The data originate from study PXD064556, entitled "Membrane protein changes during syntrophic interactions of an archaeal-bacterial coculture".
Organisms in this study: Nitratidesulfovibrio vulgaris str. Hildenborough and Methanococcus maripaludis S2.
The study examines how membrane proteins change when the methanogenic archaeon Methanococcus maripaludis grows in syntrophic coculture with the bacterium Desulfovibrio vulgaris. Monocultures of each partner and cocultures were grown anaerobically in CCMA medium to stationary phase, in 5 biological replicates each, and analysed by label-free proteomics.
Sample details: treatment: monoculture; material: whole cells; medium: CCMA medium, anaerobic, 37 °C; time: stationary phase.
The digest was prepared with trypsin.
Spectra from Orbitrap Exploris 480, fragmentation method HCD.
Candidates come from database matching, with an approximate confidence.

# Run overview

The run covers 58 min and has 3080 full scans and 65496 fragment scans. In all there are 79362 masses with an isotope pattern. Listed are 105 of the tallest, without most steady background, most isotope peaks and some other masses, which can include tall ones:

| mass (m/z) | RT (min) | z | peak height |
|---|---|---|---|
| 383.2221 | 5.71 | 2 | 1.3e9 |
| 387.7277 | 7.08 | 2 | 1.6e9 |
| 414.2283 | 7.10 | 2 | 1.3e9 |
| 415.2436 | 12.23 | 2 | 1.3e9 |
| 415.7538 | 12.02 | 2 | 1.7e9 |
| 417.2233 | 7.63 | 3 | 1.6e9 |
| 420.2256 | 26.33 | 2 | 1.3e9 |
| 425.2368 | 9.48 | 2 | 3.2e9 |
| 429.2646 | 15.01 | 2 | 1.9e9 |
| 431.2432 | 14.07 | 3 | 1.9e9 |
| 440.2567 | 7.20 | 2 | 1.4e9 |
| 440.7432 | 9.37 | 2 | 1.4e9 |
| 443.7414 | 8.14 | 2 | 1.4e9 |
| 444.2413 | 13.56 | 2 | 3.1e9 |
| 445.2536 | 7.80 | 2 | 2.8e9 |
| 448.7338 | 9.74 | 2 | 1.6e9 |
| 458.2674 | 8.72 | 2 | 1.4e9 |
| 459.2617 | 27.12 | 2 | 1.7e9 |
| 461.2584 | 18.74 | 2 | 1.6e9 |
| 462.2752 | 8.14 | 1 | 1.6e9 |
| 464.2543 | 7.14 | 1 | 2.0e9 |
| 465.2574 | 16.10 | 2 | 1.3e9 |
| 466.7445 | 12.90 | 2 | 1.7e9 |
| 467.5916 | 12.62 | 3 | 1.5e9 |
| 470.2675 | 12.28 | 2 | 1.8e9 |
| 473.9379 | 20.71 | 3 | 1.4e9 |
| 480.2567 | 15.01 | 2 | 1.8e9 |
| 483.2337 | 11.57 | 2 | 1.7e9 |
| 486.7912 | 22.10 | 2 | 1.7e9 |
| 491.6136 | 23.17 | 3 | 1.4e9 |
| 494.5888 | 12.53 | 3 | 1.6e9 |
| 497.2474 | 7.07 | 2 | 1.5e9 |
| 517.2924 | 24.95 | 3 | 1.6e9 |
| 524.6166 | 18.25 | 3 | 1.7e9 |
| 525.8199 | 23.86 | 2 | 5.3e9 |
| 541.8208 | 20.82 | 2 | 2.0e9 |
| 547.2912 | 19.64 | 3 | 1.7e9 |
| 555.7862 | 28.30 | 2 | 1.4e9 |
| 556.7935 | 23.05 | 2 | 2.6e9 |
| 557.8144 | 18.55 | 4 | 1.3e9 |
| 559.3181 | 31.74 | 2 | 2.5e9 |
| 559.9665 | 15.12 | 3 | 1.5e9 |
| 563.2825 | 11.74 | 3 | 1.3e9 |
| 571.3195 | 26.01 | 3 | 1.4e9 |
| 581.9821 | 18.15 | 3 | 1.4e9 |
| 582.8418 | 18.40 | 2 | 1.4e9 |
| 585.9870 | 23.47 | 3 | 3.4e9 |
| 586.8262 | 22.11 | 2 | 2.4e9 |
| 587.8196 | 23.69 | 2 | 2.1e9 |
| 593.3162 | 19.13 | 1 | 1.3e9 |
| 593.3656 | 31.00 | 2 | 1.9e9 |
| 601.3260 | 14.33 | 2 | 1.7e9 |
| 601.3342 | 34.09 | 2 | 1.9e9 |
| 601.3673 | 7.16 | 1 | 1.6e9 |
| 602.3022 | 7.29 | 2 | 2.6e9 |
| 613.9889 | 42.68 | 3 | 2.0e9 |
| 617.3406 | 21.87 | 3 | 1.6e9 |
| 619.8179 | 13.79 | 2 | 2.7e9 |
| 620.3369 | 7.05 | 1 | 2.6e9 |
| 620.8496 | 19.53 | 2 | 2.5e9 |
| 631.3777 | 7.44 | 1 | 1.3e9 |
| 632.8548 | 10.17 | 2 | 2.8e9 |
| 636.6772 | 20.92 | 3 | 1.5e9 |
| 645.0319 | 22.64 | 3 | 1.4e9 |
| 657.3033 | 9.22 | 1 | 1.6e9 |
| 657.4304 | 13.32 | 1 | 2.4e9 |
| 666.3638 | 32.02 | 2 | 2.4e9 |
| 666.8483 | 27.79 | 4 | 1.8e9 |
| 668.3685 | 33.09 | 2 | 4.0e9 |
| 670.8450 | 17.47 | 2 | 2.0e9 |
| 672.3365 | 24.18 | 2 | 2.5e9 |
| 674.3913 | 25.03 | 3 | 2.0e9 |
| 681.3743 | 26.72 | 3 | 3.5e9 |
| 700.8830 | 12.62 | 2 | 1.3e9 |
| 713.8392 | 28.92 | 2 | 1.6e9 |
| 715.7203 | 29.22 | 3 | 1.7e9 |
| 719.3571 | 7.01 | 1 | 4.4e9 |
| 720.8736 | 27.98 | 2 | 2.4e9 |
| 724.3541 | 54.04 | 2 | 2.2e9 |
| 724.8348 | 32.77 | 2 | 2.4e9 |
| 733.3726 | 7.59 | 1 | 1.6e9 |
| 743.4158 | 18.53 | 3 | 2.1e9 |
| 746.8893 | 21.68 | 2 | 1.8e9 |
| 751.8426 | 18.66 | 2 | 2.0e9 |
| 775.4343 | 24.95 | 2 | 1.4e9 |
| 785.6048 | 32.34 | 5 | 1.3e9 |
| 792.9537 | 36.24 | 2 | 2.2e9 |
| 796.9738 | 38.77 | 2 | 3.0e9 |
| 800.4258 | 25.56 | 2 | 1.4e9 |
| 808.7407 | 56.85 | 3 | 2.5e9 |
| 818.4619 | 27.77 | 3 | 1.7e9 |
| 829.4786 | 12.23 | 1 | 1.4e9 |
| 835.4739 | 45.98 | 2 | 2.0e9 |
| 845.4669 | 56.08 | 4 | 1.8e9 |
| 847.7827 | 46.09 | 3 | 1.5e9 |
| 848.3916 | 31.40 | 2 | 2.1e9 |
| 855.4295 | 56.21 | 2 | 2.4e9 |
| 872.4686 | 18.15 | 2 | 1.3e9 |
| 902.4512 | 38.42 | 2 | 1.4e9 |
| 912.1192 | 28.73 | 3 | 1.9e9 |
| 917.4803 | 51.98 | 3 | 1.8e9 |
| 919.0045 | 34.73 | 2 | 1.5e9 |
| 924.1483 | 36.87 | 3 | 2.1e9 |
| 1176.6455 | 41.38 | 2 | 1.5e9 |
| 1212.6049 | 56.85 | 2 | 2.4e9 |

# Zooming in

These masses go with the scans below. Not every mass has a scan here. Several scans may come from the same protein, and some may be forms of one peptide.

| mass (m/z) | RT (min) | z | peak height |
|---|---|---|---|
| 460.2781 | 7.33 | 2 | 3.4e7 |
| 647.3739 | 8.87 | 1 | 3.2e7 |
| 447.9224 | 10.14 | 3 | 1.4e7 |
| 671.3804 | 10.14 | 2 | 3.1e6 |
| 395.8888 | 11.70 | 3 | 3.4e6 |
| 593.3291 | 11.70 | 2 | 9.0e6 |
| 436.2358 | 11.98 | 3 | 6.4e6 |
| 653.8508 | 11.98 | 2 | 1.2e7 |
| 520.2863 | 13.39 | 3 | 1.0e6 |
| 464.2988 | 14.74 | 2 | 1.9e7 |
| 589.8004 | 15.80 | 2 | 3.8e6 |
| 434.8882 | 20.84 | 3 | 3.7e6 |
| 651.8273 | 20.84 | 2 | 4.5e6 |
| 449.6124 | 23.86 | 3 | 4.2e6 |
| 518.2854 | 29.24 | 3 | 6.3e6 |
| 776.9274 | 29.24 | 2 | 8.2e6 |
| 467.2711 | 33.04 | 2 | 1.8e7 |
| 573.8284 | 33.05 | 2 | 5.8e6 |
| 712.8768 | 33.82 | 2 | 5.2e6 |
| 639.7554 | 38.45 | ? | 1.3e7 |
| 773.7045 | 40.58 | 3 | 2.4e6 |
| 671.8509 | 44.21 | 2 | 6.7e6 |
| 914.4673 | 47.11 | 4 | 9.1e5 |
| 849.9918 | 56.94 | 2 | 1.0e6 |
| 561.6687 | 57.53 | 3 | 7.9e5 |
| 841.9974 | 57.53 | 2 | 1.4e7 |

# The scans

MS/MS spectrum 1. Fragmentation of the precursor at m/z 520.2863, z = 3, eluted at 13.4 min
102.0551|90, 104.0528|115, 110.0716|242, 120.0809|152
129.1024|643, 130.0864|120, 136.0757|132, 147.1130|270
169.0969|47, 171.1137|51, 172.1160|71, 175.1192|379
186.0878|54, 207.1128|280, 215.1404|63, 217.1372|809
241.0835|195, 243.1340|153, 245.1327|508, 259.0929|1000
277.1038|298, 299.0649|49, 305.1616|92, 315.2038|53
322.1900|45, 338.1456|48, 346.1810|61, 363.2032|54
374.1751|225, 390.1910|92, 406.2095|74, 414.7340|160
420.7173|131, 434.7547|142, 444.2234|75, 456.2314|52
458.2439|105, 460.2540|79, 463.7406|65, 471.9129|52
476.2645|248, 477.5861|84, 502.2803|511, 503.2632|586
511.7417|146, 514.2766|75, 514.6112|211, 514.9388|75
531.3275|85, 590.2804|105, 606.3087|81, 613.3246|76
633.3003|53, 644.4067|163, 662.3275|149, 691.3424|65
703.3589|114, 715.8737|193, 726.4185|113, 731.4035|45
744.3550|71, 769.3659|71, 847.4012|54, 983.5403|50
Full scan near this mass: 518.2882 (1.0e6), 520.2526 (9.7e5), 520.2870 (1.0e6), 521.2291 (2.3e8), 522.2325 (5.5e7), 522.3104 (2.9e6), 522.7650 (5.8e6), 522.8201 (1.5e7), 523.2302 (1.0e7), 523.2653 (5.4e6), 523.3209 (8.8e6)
Assignments: [(147.1130, "y1"), (531.3275, "y4"), (644.4067, "y5"), (434.7547, "y7^2"), (983.5403, "y8"), (715.8737, "y12^2"), (477.5861, "y12^3"), (691.3424, "b6"), (129.1024, "y1-18"), (130.0864, "y1-17"), (169.0969, "b2-17"), (514.2766, "precursor-18^3"), (514.6112, "precursor-17^3"), (102.0551, "imm(E)"), (110.0716, "imm(H)"), (136.0757, "imm(Y)")]
Peptide call: KGYNLDSHLEVRK (firm, 99%)

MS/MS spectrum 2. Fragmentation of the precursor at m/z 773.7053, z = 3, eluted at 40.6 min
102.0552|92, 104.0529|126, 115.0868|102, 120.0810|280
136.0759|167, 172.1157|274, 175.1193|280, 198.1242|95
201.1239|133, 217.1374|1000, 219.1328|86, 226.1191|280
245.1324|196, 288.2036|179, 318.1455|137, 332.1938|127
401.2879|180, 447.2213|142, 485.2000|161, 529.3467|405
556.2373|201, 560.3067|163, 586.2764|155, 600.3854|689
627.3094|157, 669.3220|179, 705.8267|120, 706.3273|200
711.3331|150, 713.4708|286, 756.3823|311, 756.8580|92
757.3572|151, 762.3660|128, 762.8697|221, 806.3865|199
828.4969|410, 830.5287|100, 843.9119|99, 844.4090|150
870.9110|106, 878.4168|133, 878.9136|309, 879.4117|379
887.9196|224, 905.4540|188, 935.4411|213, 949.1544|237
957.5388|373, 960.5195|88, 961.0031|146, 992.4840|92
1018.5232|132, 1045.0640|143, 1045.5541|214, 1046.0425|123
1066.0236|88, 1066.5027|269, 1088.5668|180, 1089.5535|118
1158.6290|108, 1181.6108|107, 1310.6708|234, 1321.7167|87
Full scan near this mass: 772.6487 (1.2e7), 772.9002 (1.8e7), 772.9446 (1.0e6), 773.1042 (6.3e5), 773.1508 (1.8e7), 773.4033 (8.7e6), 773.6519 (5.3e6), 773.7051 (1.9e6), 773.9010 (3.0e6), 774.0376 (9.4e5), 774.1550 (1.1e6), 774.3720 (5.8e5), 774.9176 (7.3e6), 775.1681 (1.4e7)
Assignments: [(175.1193, "y1"), (905.4540, "y7"), (1018.5232, "y8"), (1181.6108, "y9"), (756.8580, "y12^2"), (870.9110, "y14^2"), (935.4411, "y15^2"), (806.3865, "b7"), (318.1455, "b3-18"), (102.0552, "imm(E)"), (104.0529, "imm(M)"), (120.0810, "imm(F)"), (136.0759, "imm(Y)"), (757.3572, "y12^2 13C")]
Peptide call: TSFLEEVSDEYIVENEKMR picked at isotope +1 (good, 90%)

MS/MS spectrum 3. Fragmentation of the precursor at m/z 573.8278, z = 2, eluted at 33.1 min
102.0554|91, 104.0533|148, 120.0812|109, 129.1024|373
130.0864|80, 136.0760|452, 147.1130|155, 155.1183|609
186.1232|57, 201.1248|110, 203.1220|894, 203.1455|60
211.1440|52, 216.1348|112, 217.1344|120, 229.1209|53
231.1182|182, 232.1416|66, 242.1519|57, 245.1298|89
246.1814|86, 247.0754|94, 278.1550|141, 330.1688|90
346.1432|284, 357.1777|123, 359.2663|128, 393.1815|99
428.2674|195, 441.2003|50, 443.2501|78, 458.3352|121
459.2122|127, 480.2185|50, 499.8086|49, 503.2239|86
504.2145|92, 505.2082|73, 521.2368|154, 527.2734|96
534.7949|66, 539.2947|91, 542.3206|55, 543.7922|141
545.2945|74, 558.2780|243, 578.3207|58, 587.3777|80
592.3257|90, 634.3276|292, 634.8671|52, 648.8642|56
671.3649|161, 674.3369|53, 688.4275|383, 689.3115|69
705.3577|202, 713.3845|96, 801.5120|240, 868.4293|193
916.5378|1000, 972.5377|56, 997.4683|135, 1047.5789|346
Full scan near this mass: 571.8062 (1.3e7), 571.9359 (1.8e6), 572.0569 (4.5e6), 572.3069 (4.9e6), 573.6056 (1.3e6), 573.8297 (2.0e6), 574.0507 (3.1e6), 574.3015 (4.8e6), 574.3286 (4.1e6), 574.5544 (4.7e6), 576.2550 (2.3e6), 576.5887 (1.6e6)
Assignments: [(147.1130, "y1"), (246.1814, "y2"), (359.2663, "y3"), (458.3352, "y4"), (587.3777, "y5"), (688.4275, "y6"), (801.5120, "y7"), (916.5378, "y8"), (1047.5789, "y9"), (231.1182, "b2"), (346.1432, "b3"), (689.3115, "b6"), (129.1024, "y1-18"), (130.0864, "y1-17"), (203.1220, "a2"), (229.1209, "int DI"), (247.0754, "int MD"), (330.1688, "int DIT"), (443.2501, "int ITEV"), (459.2122, "int DITE"), (102.0554, "imm(E)"), (104.0533, "imm(M)")]
Peptide call: VMDITEVLVK (firm, 99%)
Probably mixed in: ISKTDLEGKNPLEYALQDMK/4 at m/z 574.05, with b2 201.1248, y2 278.1550, y3 393.1815, y4 521.2368, b5 545.2945, y5 634.3276, y6 705.3577, y7 868.4293, b9 972.5377, y8 997.4683

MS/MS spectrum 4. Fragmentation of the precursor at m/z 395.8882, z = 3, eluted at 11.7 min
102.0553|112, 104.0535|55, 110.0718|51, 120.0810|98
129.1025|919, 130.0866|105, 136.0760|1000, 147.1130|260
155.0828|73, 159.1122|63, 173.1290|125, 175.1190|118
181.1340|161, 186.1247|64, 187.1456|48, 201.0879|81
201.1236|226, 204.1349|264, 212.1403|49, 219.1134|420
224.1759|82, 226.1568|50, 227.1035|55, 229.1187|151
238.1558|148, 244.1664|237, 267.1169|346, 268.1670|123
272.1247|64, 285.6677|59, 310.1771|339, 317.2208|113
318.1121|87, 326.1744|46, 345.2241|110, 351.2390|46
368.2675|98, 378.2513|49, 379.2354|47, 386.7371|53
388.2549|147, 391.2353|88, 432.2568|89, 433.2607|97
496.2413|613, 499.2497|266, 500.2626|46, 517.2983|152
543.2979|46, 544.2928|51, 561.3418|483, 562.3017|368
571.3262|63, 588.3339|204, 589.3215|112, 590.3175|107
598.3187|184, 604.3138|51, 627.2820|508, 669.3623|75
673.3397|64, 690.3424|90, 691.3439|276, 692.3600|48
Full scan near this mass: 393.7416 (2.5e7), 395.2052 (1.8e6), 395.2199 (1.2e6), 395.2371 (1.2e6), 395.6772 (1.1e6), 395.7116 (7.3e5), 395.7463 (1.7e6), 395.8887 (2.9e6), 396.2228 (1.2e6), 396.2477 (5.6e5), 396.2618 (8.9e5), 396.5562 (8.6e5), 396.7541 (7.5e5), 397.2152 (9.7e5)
Assignments: [(147.1130, "y1"), (204.1349, "y2"), (317.2208, "y3"), (159.1122, "y3^2"), (388.2549, "y4"), (517.2983, "y5"), (588.3339, "y6"), (499.2497, "b5"), (598.3187, "b6"), (669.3623, "b7"), (129.1025, "y1-18"), (130.0866, "y1-17"), (186.1247, "y2-18"), (285.6677, "y6-18^2"), (326.1744, "b7-18^2"), (102.0553, "imm(E)")]
Peptide call: SGKPEVAEAIGK (firm, 99%)

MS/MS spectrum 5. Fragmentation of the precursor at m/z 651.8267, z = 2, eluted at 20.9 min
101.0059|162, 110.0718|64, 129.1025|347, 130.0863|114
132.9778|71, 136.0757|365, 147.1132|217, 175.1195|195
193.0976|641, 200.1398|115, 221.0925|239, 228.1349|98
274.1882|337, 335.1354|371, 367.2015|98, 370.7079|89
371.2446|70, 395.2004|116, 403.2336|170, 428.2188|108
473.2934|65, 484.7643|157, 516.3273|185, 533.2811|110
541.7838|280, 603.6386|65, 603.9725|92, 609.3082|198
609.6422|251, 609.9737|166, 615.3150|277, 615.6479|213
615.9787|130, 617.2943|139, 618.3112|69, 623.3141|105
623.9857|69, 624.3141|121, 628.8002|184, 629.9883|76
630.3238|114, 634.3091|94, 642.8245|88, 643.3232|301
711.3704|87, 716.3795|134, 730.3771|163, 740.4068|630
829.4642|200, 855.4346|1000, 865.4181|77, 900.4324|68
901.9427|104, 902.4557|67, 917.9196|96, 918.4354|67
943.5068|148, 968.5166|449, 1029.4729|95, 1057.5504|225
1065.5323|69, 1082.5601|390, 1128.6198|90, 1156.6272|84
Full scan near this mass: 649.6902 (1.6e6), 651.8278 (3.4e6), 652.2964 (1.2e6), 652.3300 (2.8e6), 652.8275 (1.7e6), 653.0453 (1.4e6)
Assignments: [(175.1195, "y1"), (274.1882, "y2"), (403.2336, "y3"), (740.4068, "y6"), (370.7079, "y6^2"), (855.4346, "y7"), (428.2188, "y7^2"), (968.5166, "y8"), (484.7643, "y8^2"), (1082.5601, "y9"), (541.7838, "y9^2"), (623.3141, "y10^2"), (221.0925, "b2"), (335.1354, "b3"), (900.4324, "b8"), (1029.4729, "b9"), (1065.5323, "y9-17"), (193.0976, "a2"), (642.8245, "precursor-18^2"), (200.1398, "int NL-28"), (228.1349, "int NL"), (110.0718, "imm(H)"), (136.0757, "imm(Y)")]
Peptide call: GYNLDSHLEVR (firm, 99%)

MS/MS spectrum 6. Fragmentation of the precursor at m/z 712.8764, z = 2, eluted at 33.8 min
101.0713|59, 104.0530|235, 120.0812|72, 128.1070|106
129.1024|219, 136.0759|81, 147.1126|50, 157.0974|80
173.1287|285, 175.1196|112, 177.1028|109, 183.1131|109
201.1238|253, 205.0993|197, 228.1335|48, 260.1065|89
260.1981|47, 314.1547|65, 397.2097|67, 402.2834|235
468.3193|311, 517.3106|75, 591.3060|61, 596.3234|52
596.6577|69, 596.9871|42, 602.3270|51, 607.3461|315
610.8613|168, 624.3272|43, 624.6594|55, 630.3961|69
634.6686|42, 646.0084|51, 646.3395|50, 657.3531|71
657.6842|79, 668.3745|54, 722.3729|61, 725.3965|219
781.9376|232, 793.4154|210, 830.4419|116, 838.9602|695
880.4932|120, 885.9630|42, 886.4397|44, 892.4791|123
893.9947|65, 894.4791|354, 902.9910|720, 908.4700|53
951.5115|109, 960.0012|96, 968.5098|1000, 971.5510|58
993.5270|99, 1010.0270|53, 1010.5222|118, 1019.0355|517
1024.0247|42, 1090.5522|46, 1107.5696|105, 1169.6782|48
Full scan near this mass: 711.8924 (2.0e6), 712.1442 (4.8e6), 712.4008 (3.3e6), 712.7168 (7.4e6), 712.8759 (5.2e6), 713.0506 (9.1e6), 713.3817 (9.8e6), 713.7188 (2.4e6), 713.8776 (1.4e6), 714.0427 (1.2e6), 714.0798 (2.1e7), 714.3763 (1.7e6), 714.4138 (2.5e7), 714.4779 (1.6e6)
Assignments: [(147.1126, "y1"), (397.2097, "y3"), (607.3461, "y5"), (722.3729, "y6"), (793.4154, "y7"), (892.4791, "y8"), (993.5270, "y9"), (1107.5696, "y10"), (205.0993, "b2"), (129.1024, "y1-18"), (1090.5522, "y10-17"), (177.1028, "a2"), (120.0812, "imm(F)"), (136.0759, "imm(Y)")]
Peptide call: GFLNTVADPLYSK (firm, 99%)

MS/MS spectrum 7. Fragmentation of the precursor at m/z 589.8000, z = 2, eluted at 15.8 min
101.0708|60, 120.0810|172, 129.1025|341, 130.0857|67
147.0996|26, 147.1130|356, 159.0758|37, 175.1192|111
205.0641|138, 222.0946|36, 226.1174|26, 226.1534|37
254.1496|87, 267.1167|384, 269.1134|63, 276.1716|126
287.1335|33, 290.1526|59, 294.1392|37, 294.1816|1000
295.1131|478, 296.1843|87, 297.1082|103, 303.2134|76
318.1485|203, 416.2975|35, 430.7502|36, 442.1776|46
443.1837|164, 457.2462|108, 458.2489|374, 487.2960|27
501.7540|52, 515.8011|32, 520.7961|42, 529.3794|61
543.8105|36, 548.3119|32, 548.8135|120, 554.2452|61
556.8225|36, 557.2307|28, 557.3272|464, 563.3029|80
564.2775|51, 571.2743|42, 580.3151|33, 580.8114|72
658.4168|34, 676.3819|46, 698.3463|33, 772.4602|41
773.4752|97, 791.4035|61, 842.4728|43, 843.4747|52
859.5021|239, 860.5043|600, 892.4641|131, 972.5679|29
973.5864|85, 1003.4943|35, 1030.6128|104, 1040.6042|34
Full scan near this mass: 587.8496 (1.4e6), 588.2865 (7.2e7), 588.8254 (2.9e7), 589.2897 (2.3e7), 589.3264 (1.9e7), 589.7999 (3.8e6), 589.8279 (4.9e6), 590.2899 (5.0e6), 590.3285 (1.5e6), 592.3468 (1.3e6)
Assignments: [(147.1130, "y1"), (563.3029, "y5"), (676.3819, "y6"), (791.4035, "y7"), (892.4641, "y8"), (159.0758, "b2"), (287.1335, "b3"), (129.1025, "y1-18"), (130.0857, "y1-17"), (1003.4943, "y9-17"), (501.7540, "y9-18^2"), (101.0708, "imm(Q)")]
Peptide call: TGQTDISESLK (good, 90%)
Probably mixed in: M(+15.99)GISNELIKR/2 at m/z 588.83, with y1 175.1192, b2 205.0641, y2 303.2134, b3 318.1485, y3 416.2975, y4 529.3794, y6 772.4602, y7 859.5021

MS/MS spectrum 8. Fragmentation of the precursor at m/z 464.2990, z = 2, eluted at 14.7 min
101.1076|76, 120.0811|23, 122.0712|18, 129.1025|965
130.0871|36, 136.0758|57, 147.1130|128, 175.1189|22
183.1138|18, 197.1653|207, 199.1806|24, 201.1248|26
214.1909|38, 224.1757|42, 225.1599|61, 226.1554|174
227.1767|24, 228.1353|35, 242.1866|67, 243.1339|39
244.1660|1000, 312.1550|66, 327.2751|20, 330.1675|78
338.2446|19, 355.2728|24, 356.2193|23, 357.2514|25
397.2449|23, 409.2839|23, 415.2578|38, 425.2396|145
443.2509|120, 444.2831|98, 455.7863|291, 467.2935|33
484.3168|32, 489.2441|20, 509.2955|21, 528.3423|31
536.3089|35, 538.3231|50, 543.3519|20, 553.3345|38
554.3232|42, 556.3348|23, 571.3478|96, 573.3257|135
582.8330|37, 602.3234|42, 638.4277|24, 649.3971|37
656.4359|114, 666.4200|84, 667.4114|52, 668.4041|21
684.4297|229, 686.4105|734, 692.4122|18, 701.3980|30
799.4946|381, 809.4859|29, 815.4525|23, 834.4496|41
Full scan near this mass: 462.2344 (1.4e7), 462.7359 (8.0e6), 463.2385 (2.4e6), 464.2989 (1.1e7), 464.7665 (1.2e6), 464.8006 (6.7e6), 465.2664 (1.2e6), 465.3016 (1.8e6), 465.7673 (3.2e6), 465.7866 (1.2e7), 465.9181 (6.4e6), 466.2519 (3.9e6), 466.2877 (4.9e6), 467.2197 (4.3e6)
Assignments: [(147.1130, "y1"), (244.1660, "y2"), (357.2514, "y3"), (444.2831, "y4"), (573.3257, "y5"), (686.4105, "y6"), (799.4946, "y7"), (242.1866, "b2"), (355.2728, "b3"), (484.3168, "b4"), (571.3478, "b5"), (684.4297, "b6"), (129.1025, "y1-18"), (130.0871, "y1-17"), (226.1554, "y2-18"), (668.4041, "y6-18"), (224.1757, "b2-18"), (225.1599, "b2-17"), (338.2446, "b3-17"), (553.3345, "b5-18"), (554.3232, "b5-17"), (666.4200, "b6-18"), (667.4114, "b6-17"), (101.1076, "a1"), (214.1909, "a2"), (327.2751, "a3"), (543.3519, "a5"), (656.4359, "a6"), (455.7863, "precursor-17^2"), (183.1138, "int SI-18"), (199.1806, "int IL-28"), (201.1248, "int SI"), (227.1767, "int IL"), (243.1339, "int LE"), (312.1550, "int LES-18"), (330.1675, "int LES"), (356.2193, "int ILE"), (443.2509, "int ILES")]
Peptide call: KILESIPK (firm, 99%)

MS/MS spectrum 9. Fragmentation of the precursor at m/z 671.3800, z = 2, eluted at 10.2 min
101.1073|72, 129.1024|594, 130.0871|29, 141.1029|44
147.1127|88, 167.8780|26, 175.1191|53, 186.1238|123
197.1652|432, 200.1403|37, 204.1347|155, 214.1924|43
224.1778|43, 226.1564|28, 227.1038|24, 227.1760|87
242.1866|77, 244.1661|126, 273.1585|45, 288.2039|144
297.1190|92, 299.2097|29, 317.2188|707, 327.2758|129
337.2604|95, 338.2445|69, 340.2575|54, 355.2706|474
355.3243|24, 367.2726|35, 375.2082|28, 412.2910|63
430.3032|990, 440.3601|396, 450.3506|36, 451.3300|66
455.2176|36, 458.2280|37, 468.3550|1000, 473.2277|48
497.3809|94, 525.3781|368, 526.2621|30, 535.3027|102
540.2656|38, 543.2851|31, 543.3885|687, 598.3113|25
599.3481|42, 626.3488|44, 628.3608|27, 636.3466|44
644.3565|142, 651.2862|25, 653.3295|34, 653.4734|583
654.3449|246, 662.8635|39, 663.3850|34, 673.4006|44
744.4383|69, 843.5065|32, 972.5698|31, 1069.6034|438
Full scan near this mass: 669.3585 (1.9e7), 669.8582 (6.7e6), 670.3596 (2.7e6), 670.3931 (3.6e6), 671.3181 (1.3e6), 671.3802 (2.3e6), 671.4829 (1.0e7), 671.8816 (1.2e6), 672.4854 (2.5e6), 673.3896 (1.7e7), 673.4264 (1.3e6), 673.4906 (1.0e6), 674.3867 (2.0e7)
Assignments: [(175.1191, "y1"), (673.4006, "y6"), (744.4383, "y7"), (843.5065, "y8"), (1069.6034, "y10"), (535.3027, "y10^2"), (599.3481, "y11^2"), (273.1585, "b3"), (662.8635, "precursor-17^2"), (101.1073, "imm(K)")]
Peptide call: SGKPEVAEAIGKR (good, 90%)

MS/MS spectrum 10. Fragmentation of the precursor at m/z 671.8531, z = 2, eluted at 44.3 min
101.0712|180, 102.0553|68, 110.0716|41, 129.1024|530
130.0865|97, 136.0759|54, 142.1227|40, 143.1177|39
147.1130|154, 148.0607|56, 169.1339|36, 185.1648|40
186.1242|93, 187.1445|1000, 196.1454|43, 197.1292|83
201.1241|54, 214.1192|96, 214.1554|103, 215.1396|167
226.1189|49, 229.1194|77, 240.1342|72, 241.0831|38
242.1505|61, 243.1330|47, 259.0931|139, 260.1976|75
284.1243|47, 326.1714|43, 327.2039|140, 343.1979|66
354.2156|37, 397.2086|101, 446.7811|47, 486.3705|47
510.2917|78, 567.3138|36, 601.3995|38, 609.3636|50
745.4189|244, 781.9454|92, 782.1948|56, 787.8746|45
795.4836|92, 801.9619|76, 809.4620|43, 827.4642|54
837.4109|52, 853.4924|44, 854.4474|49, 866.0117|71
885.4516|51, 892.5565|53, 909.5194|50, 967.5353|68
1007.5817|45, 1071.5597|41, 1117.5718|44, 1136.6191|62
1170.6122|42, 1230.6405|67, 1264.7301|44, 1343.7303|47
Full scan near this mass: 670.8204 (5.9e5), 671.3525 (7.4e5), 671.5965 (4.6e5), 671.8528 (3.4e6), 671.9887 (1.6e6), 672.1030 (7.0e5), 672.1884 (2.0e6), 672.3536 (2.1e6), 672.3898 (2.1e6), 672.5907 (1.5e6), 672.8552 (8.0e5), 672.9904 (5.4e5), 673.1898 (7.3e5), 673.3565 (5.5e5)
Assignments: [(148.0607, "y1"), (885.4516, "y8"), (214.1192, "b2"), (327.2039, "b3"), (854.4474, "b8"), (967.5353, "b9"), (259.0931, "y2-18"), (186.1242, "a2"), (102.0553, "imm(E)")]
Peptide call: NVLMPGLEIVEE (good, 85%)

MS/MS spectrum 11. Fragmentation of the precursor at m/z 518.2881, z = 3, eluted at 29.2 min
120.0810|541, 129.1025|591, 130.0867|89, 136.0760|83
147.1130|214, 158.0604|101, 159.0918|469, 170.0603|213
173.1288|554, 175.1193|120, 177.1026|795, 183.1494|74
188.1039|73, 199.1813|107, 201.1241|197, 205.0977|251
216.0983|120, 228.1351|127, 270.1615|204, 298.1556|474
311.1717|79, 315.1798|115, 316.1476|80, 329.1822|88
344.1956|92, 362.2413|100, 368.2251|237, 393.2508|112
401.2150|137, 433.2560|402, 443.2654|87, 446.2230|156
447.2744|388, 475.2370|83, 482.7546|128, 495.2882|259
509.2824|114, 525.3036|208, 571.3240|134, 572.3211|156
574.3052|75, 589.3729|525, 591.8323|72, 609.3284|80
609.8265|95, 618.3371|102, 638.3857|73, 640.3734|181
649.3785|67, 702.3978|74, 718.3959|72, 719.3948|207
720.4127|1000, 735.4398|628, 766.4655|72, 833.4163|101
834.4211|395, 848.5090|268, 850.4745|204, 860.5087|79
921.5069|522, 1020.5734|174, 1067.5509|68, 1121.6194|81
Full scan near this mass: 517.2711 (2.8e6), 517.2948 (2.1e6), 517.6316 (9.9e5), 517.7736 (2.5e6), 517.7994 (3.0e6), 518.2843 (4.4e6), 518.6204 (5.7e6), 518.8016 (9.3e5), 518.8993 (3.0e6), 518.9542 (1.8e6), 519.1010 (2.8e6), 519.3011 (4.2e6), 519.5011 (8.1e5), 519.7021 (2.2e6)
Compared with scan 6, this peptide measures about 128.10 Da heavier. Recurring here: that scan's b2 and y1. Shifted by that mass: scan 6's y3 to 525.3036 (y4 here), y5 to 735.4398 (y6 here), y6 to 850.4745 (y7 here), y7 to 921.5069 (y8 here), y8 to 1020.5734 (y9 here).
Assignments: [(147.1130, "y1"), (362.2413, "y3"), (525.3036, "y4"), (638.3857, "y5"), (735.4398, "y6"), (368.2251, "y6^2"), (850.4745, "y7"), (921.5069, "y8"), (1020.5734, "y9"), (1121.6194, "y10"), (618.3371, "y11^2"), (205.0977, "b2"), (129.1025, "y1-18"), (130.0867, "y1-17"), (609.3284, "y11-18^2"), (609.8265, "y11-17^2"), (177.1026, "a2"), (311.1717, "int LNT-18"), (329.1822, "int LNT"), (120.0810, "imm(F)"), (136.0760, "imm(Y)")]
Peptide call: GFLNTVADPLYSKK (firm, 99%)
Probably mixed in: WKMPVFVK/2 at m/z 517.80, with b2 315.1798, y3 393.2508, b3 446.2230, y5 589.3729, y6 720.4127, y7 848.5090

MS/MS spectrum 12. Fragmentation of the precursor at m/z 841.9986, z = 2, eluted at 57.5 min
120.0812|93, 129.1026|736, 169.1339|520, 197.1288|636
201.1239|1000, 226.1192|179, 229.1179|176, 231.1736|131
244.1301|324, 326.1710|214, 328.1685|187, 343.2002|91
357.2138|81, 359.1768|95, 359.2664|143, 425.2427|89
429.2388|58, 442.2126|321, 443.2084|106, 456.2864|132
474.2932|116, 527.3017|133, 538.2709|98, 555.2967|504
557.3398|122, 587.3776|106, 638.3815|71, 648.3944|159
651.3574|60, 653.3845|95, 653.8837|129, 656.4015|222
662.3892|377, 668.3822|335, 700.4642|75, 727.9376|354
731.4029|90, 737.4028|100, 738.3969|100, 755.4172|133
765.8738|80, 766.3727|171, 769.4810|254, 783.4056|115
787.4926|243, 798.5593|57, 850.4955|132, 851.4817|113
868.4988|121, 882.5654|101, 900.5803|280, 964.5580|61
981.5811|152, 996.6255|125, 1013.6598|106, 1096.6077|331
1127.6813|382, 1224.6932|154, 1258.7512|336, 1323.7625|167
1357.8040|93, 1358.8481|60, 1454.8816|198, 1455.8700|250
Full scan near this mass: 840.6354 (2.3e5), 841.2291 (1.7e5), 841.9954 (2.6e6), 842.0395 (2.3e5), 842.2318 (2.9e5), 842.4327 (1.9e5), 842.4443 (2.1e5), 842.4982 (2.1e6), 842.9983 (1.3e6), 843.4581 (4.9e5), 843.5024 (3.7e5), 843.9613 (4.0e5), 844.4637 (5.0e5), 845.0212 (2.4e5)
Assignments: [(231.1736, "y2"), (359.2664, "y3"), (474.2932, "y4"), (587.3776, "y5"), (700.4642, "y6"), (787.4926, "y7"), (900.5803, "y8"), (1013.6598, "y9"), (1258.7512, "y11"), (1357.8040, "y12"), (1454.8816, "y13"), (727.9376, "y13^2"), (229.1179, "b2"), (326.1710, "b3"), (425.2427, "b4"), (783.4056, "b7"), (1096.6077, "b10"), (456.2864, "y4-18"), (769.4810, "y7-18"), (882.5654, "y8-18"), (996.6255, "y9-17"), (538.2709, "b5-18"), (766.3727, "b7-17"), (201.1239, "a2"), (755.4172, "a7"), (169.1339, "int PV-28"), (197.1288, "int PV"), (244.1301, "int DK"), (328.1685, "int PVM"), (343.2002, "int DKV"), (357.2138, "int LDK"), (359.1768, "int MNI"), (442.2126, "int PVMN"), (555.2967, "int PVMNI"), (668.3822, "int PVMNII")]
Peptide call: DIPVMNIISLLDKVI (firm, 99%)

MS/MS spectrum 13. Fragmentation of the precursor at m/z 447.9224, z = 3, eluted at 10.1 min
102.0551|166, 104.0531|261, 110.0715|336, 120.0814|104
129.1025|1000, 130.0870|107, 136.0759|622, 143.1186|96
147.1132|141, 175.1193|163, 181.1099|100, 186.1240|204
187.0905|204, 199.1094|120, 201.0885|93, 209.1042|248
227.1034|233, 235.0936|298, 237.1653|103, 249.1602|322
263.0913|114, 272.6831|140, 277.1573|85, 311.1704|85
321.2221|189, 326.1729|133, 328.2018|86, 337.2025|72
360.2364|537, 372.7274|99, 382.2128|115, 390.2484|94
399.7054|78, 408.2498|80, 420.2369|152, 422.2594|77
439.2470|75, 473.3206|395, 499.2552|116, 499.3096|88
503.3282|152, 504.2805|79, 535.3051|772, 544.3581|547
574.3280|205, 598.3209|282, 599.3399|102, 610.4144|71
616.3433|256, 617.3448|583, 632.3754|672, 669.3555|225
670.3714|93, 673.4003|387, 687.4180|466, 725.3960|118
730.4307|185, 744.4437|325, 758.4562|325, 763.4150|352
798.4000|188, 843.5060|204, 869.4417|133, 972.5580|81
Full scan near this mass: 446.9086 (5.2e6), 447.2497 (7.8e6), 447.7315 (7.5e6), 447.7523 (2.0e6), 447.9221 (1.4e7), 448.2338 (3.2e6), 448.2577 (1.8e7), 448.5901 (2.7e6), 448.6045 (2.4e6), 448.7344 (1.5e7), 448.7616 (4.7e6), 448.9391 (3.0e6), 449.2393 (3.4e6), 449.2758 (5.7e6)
The same neutral mass as scan 9, at another charge and at about the same time. Recurring here: scan 9's y1, y6, y7, y8 and y10^2.
Assignments: [(175.1193, "y1"), (360.2364, "y3"), (473.3206, "y4"), (237.1653, "y4^2"), (544.3581, "y5"), (272.6831, "y5^2"), (673.4003, "y6"), (337.2025, "y6^2"), (744.4437, "y7"), (372.7274, "y7^2"), (843.5060, "y8"), (422.2594, "y8^2"), (972.5580, "y9"), (535.3051, "y10^2"), (499.2552, "b5"), (598.3209, "b6"), (669.3555, "b7"), (798.4000, "b8"), (399.7054, "b8^2"), (869.4417, "b9"), (328.2018, "y6-18^2"), (326.1729, "b7-18^2"), (102.0551, "imm(E)")]
Peptide call: SGKPEVAEAIGKR (firm, 99%)

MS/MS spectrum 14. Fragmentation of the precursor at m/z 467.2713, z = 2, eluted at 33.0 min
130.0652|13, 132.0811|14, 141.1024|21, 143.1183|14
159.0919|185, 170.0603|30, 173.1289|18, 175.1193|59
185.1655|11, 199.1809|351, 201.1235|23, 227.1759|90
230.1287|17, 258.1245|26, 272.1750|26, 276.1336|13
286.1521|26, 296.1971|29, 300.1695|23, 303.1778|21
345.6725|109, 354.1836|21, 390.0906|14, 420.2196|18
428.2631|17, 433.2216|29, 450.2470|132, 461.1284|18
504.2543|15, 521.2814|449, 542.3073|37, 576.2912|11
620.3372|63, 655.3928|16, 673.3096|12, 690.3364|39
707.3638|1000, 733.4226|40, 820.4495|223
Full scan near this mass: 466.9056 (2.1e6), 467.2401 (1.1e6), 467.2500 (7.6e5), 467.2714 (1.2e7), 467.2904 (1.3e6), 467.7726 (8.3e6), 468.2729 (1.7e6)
Assignments: [(175.1193, "y1"), (303.1778, "y2"), (450.2470, "y3"), (521.2814, "y4"), (707.3638, "y5"), (354.1836, "y5^2"), (820.4495, "y6"), (227.1759, "b2"), (286.1521, "y2-17"), (433.2216, "y3-17"), (504.2543, "y4-17"), (690.3364, "y5-17"), (345.6725, "y5-17^2"), (199.1809, "a2"), (230.1287, "int WA-28"), (258.1245, "int WA"), (272.1750, "int LW-28"), (276.1336, "int FQ"), (300.1695, "int LW"), (159.0919, "imm(W)")]
Peptide call: ILWAFQR (firm, 99%)

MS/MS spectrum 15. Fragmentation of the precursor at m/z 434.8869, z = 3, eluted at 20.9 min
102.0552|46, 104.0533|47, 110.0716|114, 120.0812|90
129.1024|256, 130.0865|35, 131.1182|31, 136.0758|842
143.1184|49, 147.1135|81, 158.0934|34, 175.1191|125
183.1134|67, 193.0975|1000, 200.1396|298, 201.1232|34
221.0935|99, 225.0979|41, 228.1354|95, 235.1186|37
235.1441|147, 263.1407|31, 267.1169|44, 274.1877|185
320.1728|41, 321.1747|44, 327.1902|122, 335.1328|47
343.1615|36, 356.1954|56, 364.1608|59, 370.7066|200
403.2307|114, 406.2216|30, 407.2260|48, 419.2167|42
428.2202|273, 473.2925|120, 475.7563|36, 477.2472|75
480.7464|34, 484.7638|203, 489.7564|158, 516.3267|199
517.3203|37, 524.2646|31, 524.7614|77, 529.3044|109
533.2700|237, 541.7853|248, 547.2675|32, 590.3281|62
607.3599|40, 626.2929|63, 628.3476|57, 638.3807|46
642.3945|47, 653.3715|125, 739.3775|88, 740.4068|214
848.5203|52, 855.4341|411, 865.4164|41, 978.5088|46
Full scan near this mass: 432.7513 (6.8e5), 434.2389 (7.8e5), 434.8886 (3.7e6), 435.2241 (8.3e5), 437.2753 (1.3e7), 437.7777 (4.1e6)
Same neutral mass as scan 5, in a different charge state and at about the same time. Shared peaks include scan 5's y2, y3, y6, y6^2, y7, y7^2, y8^2 and y9^2.
Assignments: [(175.1191, "y1"), (274.1877, "y2"), (403.2307, "y3"), (653.3715, "y5"), (327.1902, "y5^2"), (740.4068, "y6"), (370.7066, "y6^2"), (855.4341, "y7"), (428.2202, "y7^2"), (484.7638, "y8^2"), (541.7853, "y9^2"), (221.0935, "b2"), (335.1328, "b3"), (158.0934, "y1-17"), (419.2167, "y7-18^2"), (475.7563, "y8-18^2"), (533.2700, "y9-17^2"), (193.0975, "a2"), (200.1396, "int NL-28"), (225.0979, "int SH"), (228.1354, "int NL"), (343.1615, "int NLD"), (102.0552, "imm(E)"), (110.0716, "imm(H)"), (136.0758, "imm(Y)")]
Peptide call: GYNLDSHLEVR (firm, 99%)

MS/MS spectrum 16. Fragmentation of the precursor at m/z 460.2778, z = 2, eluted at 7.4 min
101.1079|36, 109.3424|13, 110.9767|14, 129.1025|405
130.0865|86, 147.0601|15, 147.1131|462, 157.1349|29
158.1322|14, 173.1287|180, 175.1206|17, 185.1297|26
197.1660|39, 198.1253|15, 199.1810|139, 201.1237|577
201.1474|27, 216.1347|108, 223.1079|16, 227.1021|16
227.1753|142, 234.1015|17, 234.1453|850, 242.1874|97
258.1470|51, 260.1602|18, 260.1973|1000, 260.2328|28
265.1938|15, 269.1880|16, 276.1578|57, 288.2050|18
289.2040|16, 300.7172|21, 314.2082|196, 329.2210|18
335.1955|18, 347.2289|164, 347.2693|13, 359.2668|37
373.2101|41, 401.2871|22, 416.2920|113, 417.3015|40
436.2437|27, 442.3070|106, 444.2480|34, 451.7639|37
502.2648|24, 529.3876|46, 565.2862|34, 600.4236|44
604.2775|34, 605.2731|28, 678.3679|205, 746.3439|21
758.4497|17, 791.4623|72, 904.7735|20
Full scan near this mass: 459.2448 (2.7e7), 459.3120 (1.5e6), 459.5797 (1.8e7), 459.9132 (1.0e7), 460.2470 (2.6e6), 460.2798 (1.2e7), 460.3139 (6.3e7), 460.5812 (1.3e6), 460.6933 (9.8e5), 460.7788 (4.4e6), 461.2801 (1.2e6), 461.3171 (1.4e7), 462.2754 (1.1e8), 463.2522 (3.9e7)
Assignments: [(147.1131, "y1"), (234.1453, "y2"), (335.1955, "y3"), (436.2437, "y4"), (565.2862, "y5"), (678.3679, "y6"), (791.4623, "y7"), (242.1874, "b2"), (129.1025, "y1-18"), (130.0865, "y1-17"), (216.1347, "y2-18"), (101.1079, "a1"), (451.7639, "precursor-17^2")]
Peptide call: KIIETTSK (firm, 99%)

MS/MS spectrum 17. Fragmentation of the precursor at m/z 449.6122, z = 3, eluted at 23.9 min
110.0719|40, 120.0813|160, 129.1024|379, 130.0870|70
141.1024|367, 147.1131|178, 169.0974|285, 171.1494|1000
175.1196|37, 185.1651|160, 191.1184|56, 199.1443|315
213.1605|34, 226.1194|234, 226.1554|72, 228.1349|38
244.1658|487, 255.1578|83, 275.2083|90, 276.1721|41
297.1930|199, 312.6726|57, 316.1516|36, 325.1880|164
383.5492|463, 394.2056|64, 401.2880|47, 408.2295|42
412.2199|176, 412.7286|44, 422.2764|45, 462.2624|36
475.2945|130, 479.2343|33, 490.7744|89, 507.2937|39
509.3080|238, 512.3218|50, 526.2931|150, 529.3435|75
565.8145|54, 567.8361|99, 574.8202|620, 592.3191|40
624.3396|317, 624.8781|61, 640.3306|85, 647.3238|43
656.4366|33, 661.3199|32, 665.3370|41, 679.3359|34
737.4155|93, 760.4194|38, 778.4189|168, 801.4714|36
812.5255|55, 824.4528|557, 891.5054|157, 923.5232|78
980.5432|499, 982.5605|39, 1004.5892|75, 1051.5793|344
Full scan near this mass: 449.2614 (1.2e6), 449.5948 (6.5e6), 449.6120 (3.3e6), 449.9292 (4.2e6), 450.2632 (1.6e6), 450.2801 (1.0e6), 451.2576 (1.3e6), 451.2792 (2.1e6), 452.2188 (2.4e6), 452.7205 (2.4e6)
Assignments: [(147.1131, "y1"), (244.1658, "y2"), (656.4366, "y6"), (812.5255, "y8"), (475.2945, "y9^2"), (567.8361, "y11^2"), (213.1605, "b2"), (592.3191, "b6"), (778.4189, "b8"), (129.1024, "y1-18"), (130.0870, "y1-17"), (226.1554, "y2-18"), (760.4194, "b8-18"), (185.1651, "a2"), (110.0719, "imm(H)")]
Peptide call: VLNAHGVSVIIPK (firm, 99%)
Probably mixed in: VVPAGVSLDSFKK/3 at m/z 449.59, with b2 199.1443, y2 275.2083, y3 422.2764, y4 509.3080, y5 624.3396, y6 737.4155, y7 824.4528, y8 923.5232, y9 980.5432, y10 1051.5793

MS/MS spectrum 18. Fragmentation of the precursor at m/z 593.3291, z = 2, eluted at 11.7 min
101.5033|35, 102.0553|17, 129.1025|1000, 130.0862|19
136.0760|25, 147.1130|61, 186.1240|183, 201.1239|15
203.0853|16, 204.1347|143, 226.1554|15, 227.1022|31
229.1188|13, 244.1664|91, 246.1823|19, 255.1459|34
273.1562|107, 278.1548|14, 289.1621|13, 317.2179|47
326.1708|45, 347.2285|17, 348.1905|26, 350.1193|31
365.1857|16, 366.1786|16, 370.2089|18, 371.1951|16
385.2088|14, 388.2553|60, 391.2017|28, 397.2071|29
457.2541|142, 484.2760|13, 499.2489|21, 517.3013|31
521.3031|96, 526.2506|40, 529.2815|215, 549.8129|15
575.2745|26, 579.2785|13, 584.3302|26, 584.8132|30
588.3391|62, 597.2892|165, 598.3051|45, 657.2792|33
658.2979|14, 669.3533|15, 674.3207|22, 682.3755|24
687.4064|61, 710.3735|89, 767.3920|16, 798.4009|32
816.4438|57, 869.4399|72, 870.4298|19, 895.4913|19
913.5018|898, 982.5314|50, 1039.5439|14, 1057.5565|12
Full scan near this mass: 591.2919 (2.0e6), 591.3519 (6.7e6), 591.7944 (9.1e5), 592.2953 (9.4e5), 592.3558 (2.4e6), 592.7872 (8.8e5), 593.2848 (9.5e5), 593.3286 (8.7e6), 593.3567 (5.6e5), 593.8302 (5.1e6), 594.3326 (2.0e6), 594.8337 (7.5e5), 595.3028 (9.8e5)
The same neutral mass as scan 4, in a different charge state and at about the same time. Recurring here: scan 4's b5, b7, y1, y2, y3, y4, y5 and y6.
Assignments: [(147.1130, "y1"), (204.1347, "y2"), (317.2179, "y3"), (388.2553, "y4"), (517.3013, "y5"), (588.3391, "y6"), (687.4064, "y7"), (816.4438, "y8"), (913.5018, "y9"), (457.2541, "y9^2"), (521.3031, "y10^2"), (549.8129, "y11^2"), (273.1562, "b3"), (370.2089, "b4"), (499.2489, "b5"), (669.3533, "b7"), (798.4009, "b8"), (869.4399, "b9"), (982.5314, "b10"), (1039.5439, "b11"), (129.1025, "y1-18"), (130.0862, "y1-17"), (186.1240, "y2-18"), (895.4913, "y9-18"), (255.1459, "b3-18"), (584.3302, "precursor-18^2"), (584.8132, "precursor-17^2"), (201.1239, "int EV-28"), (226.1554, "int KP"), (227.1022, "int PE"), (229.1188, "int EV"), (326.1708, "int PEV"), (371.1951, "int VAEA"), (385.2088, "int AEAI"), (397.2071, "int PEVA"), (526.2506, "int PEVAE"), (597.2892, "int PEVAEA"), (102.0553, "imm(E)")]
Peptide call: SGKPEVAEAIGK (firm, 99%)

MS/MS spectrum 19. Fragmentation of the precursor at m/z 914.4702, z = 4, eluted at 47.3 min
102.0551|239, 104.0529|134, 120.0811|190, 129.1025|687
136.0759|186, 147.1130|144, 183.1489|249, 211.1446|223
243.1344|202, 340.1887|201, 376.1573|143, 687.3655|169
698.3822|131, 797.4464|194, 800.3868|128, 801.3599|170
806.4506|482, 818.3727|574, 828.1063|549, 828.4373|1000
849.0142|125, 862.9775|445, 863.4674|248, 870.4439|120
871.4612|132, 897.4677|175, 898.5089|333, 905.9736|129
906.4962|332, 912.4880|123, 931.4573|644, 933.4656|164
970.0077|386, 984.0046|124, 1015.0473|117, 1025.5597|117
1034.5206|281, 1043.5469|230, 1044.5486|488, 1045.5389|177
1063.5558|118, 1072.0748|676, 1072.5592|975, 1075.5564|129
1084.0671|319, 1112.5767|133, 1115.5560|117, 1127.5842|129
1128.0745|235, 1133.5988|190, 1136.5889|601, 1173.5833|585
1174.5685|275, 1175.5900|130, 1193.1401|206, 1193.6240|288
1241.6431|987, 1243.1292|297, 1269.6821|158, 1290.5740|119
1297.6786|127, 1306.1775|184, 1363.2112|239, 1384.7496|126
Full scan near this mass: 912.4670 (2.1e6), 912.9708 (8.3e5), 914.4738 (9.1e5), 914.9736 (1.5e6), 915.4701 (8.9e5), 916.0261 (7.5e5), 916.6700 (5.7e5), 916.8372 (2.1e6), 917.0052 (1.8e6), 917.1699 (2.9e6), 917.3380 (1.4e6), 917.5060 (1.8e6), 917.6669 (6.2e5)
Assignments: [(147.1130, "y1"), (698.3822, "y5"), (862.9775, "y14^2"), (912.4880, "y15^2"), (970.0077, "y16^2"), (1043.5469, "y17^2"), (1072.0748, "y18^2"), (1136.5889, "y19^2"), (1193.1401, "y20^2"), (1241.6431, "y21^2"), (828.1063, "y21^3"), (1306.1775, "y22^2"), (818.3727, "b7"), (931.4573, "b8"), (1044.5486, "b9"), (1173.5833, "b10"), (129.1025, "y1-18"), (1034.5206, "y17-18^2"), (1063.5558, "y18-17^2"), (1127.5842, "y19-18^2"), (1128.0745, "y19-17^2"), (1297.6786, "y22-17^2"), (801.3599, "b7-17"), (183.1489, "int PL-28"), (211.1446, "int PL"), (243.1344, "int IE"), (340.1887, "int IEP"), (102.0551, "imm(E)"), (104.0529, "imm(M)"), (120.0811, "imm(F)"), (136.0759, "imm(Y)"), (828.4373, "y21^3 13C")]
Peptide call: TKVEDNMIIEPLEGFDVISDLVVDREPYYKK (good, 90%)

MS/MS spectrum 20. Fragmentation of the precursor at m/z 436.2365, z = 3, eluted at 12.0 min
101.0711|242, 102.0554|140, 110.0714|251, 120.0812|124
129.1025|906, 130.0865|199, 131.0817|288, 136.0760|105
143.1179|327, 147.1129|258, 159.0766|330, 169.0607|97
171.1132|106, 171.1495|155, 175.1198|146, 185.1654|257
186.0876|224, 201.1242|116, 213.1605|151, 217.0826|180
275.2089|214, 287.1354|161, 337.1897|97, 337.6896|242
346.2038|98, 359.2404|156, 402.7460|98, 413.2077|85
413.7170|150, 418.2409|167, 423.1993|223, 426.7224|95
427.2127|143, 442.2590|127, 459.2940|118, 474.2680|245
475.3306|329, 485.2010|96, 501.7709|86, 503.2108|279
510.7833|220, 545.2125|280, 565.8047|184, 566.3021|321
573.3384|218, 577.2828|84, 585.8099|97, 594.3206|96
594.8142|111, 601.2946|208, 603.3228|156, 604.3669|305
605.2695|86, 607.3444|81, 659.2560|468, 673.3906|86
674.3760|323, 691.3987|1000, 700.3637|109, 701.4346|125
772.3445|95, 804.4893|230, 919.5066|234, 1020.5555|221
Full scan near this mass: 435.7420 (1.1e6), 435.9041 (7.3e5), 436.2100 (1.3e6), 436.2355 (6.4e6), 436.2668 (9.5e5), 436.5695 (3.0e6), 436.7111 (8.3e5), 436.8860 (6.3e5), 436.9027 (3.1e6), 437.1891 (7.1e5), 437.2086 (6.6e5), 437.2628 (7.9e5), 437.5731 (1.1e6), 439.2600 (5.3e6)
Against scan 7, this peptide measures about 128.10 Da heavier. The peaks in common include that scan's b2, b3 and y1. Shifted by that mass: scan 7's y5 to 691.3987 (y6 here), y6 to 804.4893 (y7 here), y7 to 919.5066 (y8 here), y8 to 1020.5555 (y9 here).
Assignments: [(147.1129, "y1"), (275.2089, "y2"), (604.3669, "y5"), (691.3987, "y6"), (346.2038, "y6^2"), (804.4893, "y7"), (402.7460, "y7^2"), (919.5066, "y8"), (1020.5555, "y9"), (510.7833, "y9^2"), (603.3228, "y11^2"), (159.0766, "b2"), (287.1354, "b3"), (503.2108, "b5"), (129.1025, "y1-18"), (130.0865, "y1-17"), (673.3906, "y6-18"), (674.3760, "y6-17"), (337.6896, "y6-17^2"), (565.8047, "y10-18^2"), (566.3021, "y10-17^2"), (594.3206, "y11-18^2"), (594.8142, "y11-17^2"), (485.2010, "b5-18"), (131.0817, "a2"), (186.0876, "int GQ"), (201.1242, "int IS"), (217.0826, "int TD"), (101.0711, "imm(Q)"), (102.0554, "imm(E)")]
Peptide call: TGQTDISESLKK (firm, 99%)

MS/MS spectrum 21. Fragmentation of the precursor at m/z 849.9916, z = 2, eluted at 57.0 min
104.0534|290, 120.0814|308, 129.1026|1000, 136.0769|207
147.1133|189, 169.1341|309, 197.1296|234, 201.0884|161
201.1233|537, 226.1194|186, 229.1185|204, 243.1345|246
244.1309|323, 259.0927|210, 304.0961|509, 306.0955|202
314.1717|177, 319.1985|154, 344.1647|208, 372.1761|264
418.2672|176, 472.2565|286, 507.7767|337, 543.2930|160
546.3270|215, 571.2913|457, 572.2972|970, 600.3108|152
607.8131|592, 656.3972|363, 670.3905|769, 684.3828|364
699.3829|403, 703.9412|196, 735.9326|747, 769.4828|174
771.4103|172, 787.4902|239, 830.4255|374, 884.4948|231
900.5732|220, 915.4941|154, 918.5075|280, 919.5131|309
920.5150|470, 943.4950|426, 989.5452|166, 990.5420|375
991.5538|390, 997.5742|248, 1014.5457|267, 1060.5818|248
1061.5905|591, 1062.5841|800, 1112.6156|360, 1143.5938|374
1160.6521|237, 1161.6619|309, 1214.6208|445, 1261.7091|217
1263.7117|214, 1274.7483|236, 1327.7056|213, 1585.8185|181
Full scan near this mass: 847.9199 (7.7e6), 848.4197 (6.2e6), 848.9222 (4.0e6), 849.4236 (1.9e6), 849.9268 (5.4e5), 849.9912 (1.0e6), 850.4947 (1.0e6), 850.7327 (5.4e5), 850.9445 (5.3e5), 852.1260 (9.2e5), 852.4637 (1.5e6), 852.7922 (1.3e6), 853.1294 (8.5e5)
Relative to scan 12, the neutral mass is about 15.99 Da heavier. The peaks in common include that scan's b2, y7 and y8. Moved by the same mass, divided by the ion's charge: that scan's b10 to 1112.6156, y11 to 1274.7483, y13^2 to 735.9326.
Assignments: [(787.4902, "y7"), (900.5732, "y8"), (1274.7483, "y11"), (735.9326, "y13^2"), (229.1185, "b2"), (1112.6156, "b10"), (769.4828, "y7-18"), (201.1233, "a2"), (104.0534, "imm(M)")]
Peptide call: DIPVM(+15.99)NIISLLDKVI (good, 90%)

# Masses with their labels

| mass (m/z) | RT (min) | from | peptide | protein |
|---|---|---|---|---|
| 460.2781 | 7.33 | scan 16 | KIIETTSK | rnp3 |
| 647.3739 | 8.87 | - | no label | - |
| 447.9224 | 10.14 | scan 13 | SGKPEVAEAIGKR | MMP1067 |
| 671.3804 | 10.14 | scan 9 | SGKPEVAEAIGKR | MMP1067 |
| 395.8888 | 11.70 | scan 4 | SGKPEVAEAIGK | MMP1067 |
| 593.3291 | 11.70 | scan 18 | SGKPEVAEAIGK | MMP1067 |
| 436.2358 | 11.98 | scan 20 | TGQTDISESLKK | MMP1067 |
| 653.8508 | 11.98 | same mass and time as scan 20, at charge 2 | TGQTDISESLKK | MMP1067 |
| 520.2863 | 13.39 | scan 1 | KGYNLDSHLEVRK | MMP1067 |
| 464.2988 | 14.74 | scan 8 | KILESIPK | MMP1067 |
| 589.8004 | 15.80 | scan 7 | TGQTDISESLK | MMP1067 |
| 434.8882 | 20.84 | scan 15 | GYNLDSHLEVR | MMP1067 |
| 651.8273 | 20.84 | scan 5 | GYNLDSHLEVR | MMP1067 |
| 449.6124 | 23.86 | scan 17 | VLNAHGVSVIIPK | MMP1067 |
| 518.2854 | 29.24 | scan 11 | GFLNTVADPLYSKK | rnp3 |
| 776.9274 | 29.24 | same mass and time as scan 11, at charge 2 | GFLNTVADPLYSKK | rnp3 |
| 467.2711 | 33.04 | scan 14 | ILWAFQR | rnp3 |
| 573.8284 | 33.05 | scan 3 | VMDITEVLVK | MMP1067 |
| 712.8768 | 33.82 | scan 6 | GFLNTVADPLYSK | rnp3 |
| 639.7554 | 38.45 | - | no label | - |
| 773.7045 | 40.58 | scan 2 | TSFLEEVSDEYIVENEKMR picked at isotope +1 | MMP1067 |
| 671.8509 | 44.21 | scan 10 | NVLMPGLEIVEE | rnp3 |
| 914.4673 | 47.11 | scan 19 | TKVEDNMIIEPLEGFDVISDLVVDREPYYKK | MMP1067 |
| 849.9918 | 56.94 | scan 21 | DIPVM(+15.99)NIISLLDKVI | MMP1067 |
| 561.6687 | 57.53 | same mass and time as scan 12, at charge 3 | DIPVMNIISLLDKVI | MMP1067 |
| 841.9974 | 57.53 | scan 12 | DIPVMNIISLLDKVI | MMP1067 |

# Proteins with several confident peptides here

- Scans 1, 2, 3, 4, 5, 7, 8, 9, 12, 13, 15, 17, 18, 19, 20 and 21: 12 peptides of Uncharacterized iron-sulfur protein MMP1067 (MMP1067, Q6LYC4). These scans cover residues 68-98, 220-232, 246-264, 287-299, 311-322, 358-367, 400-407, 428-440 and 480-494 of its 494 residues.
- Scans 6, 10, 11, 14 and 16: 5 peptides of Ribonuclease P protein component 3 (rnp3, P60781). These scans cover residues 151-157, 189-209 and 221-232 of its 232 residues.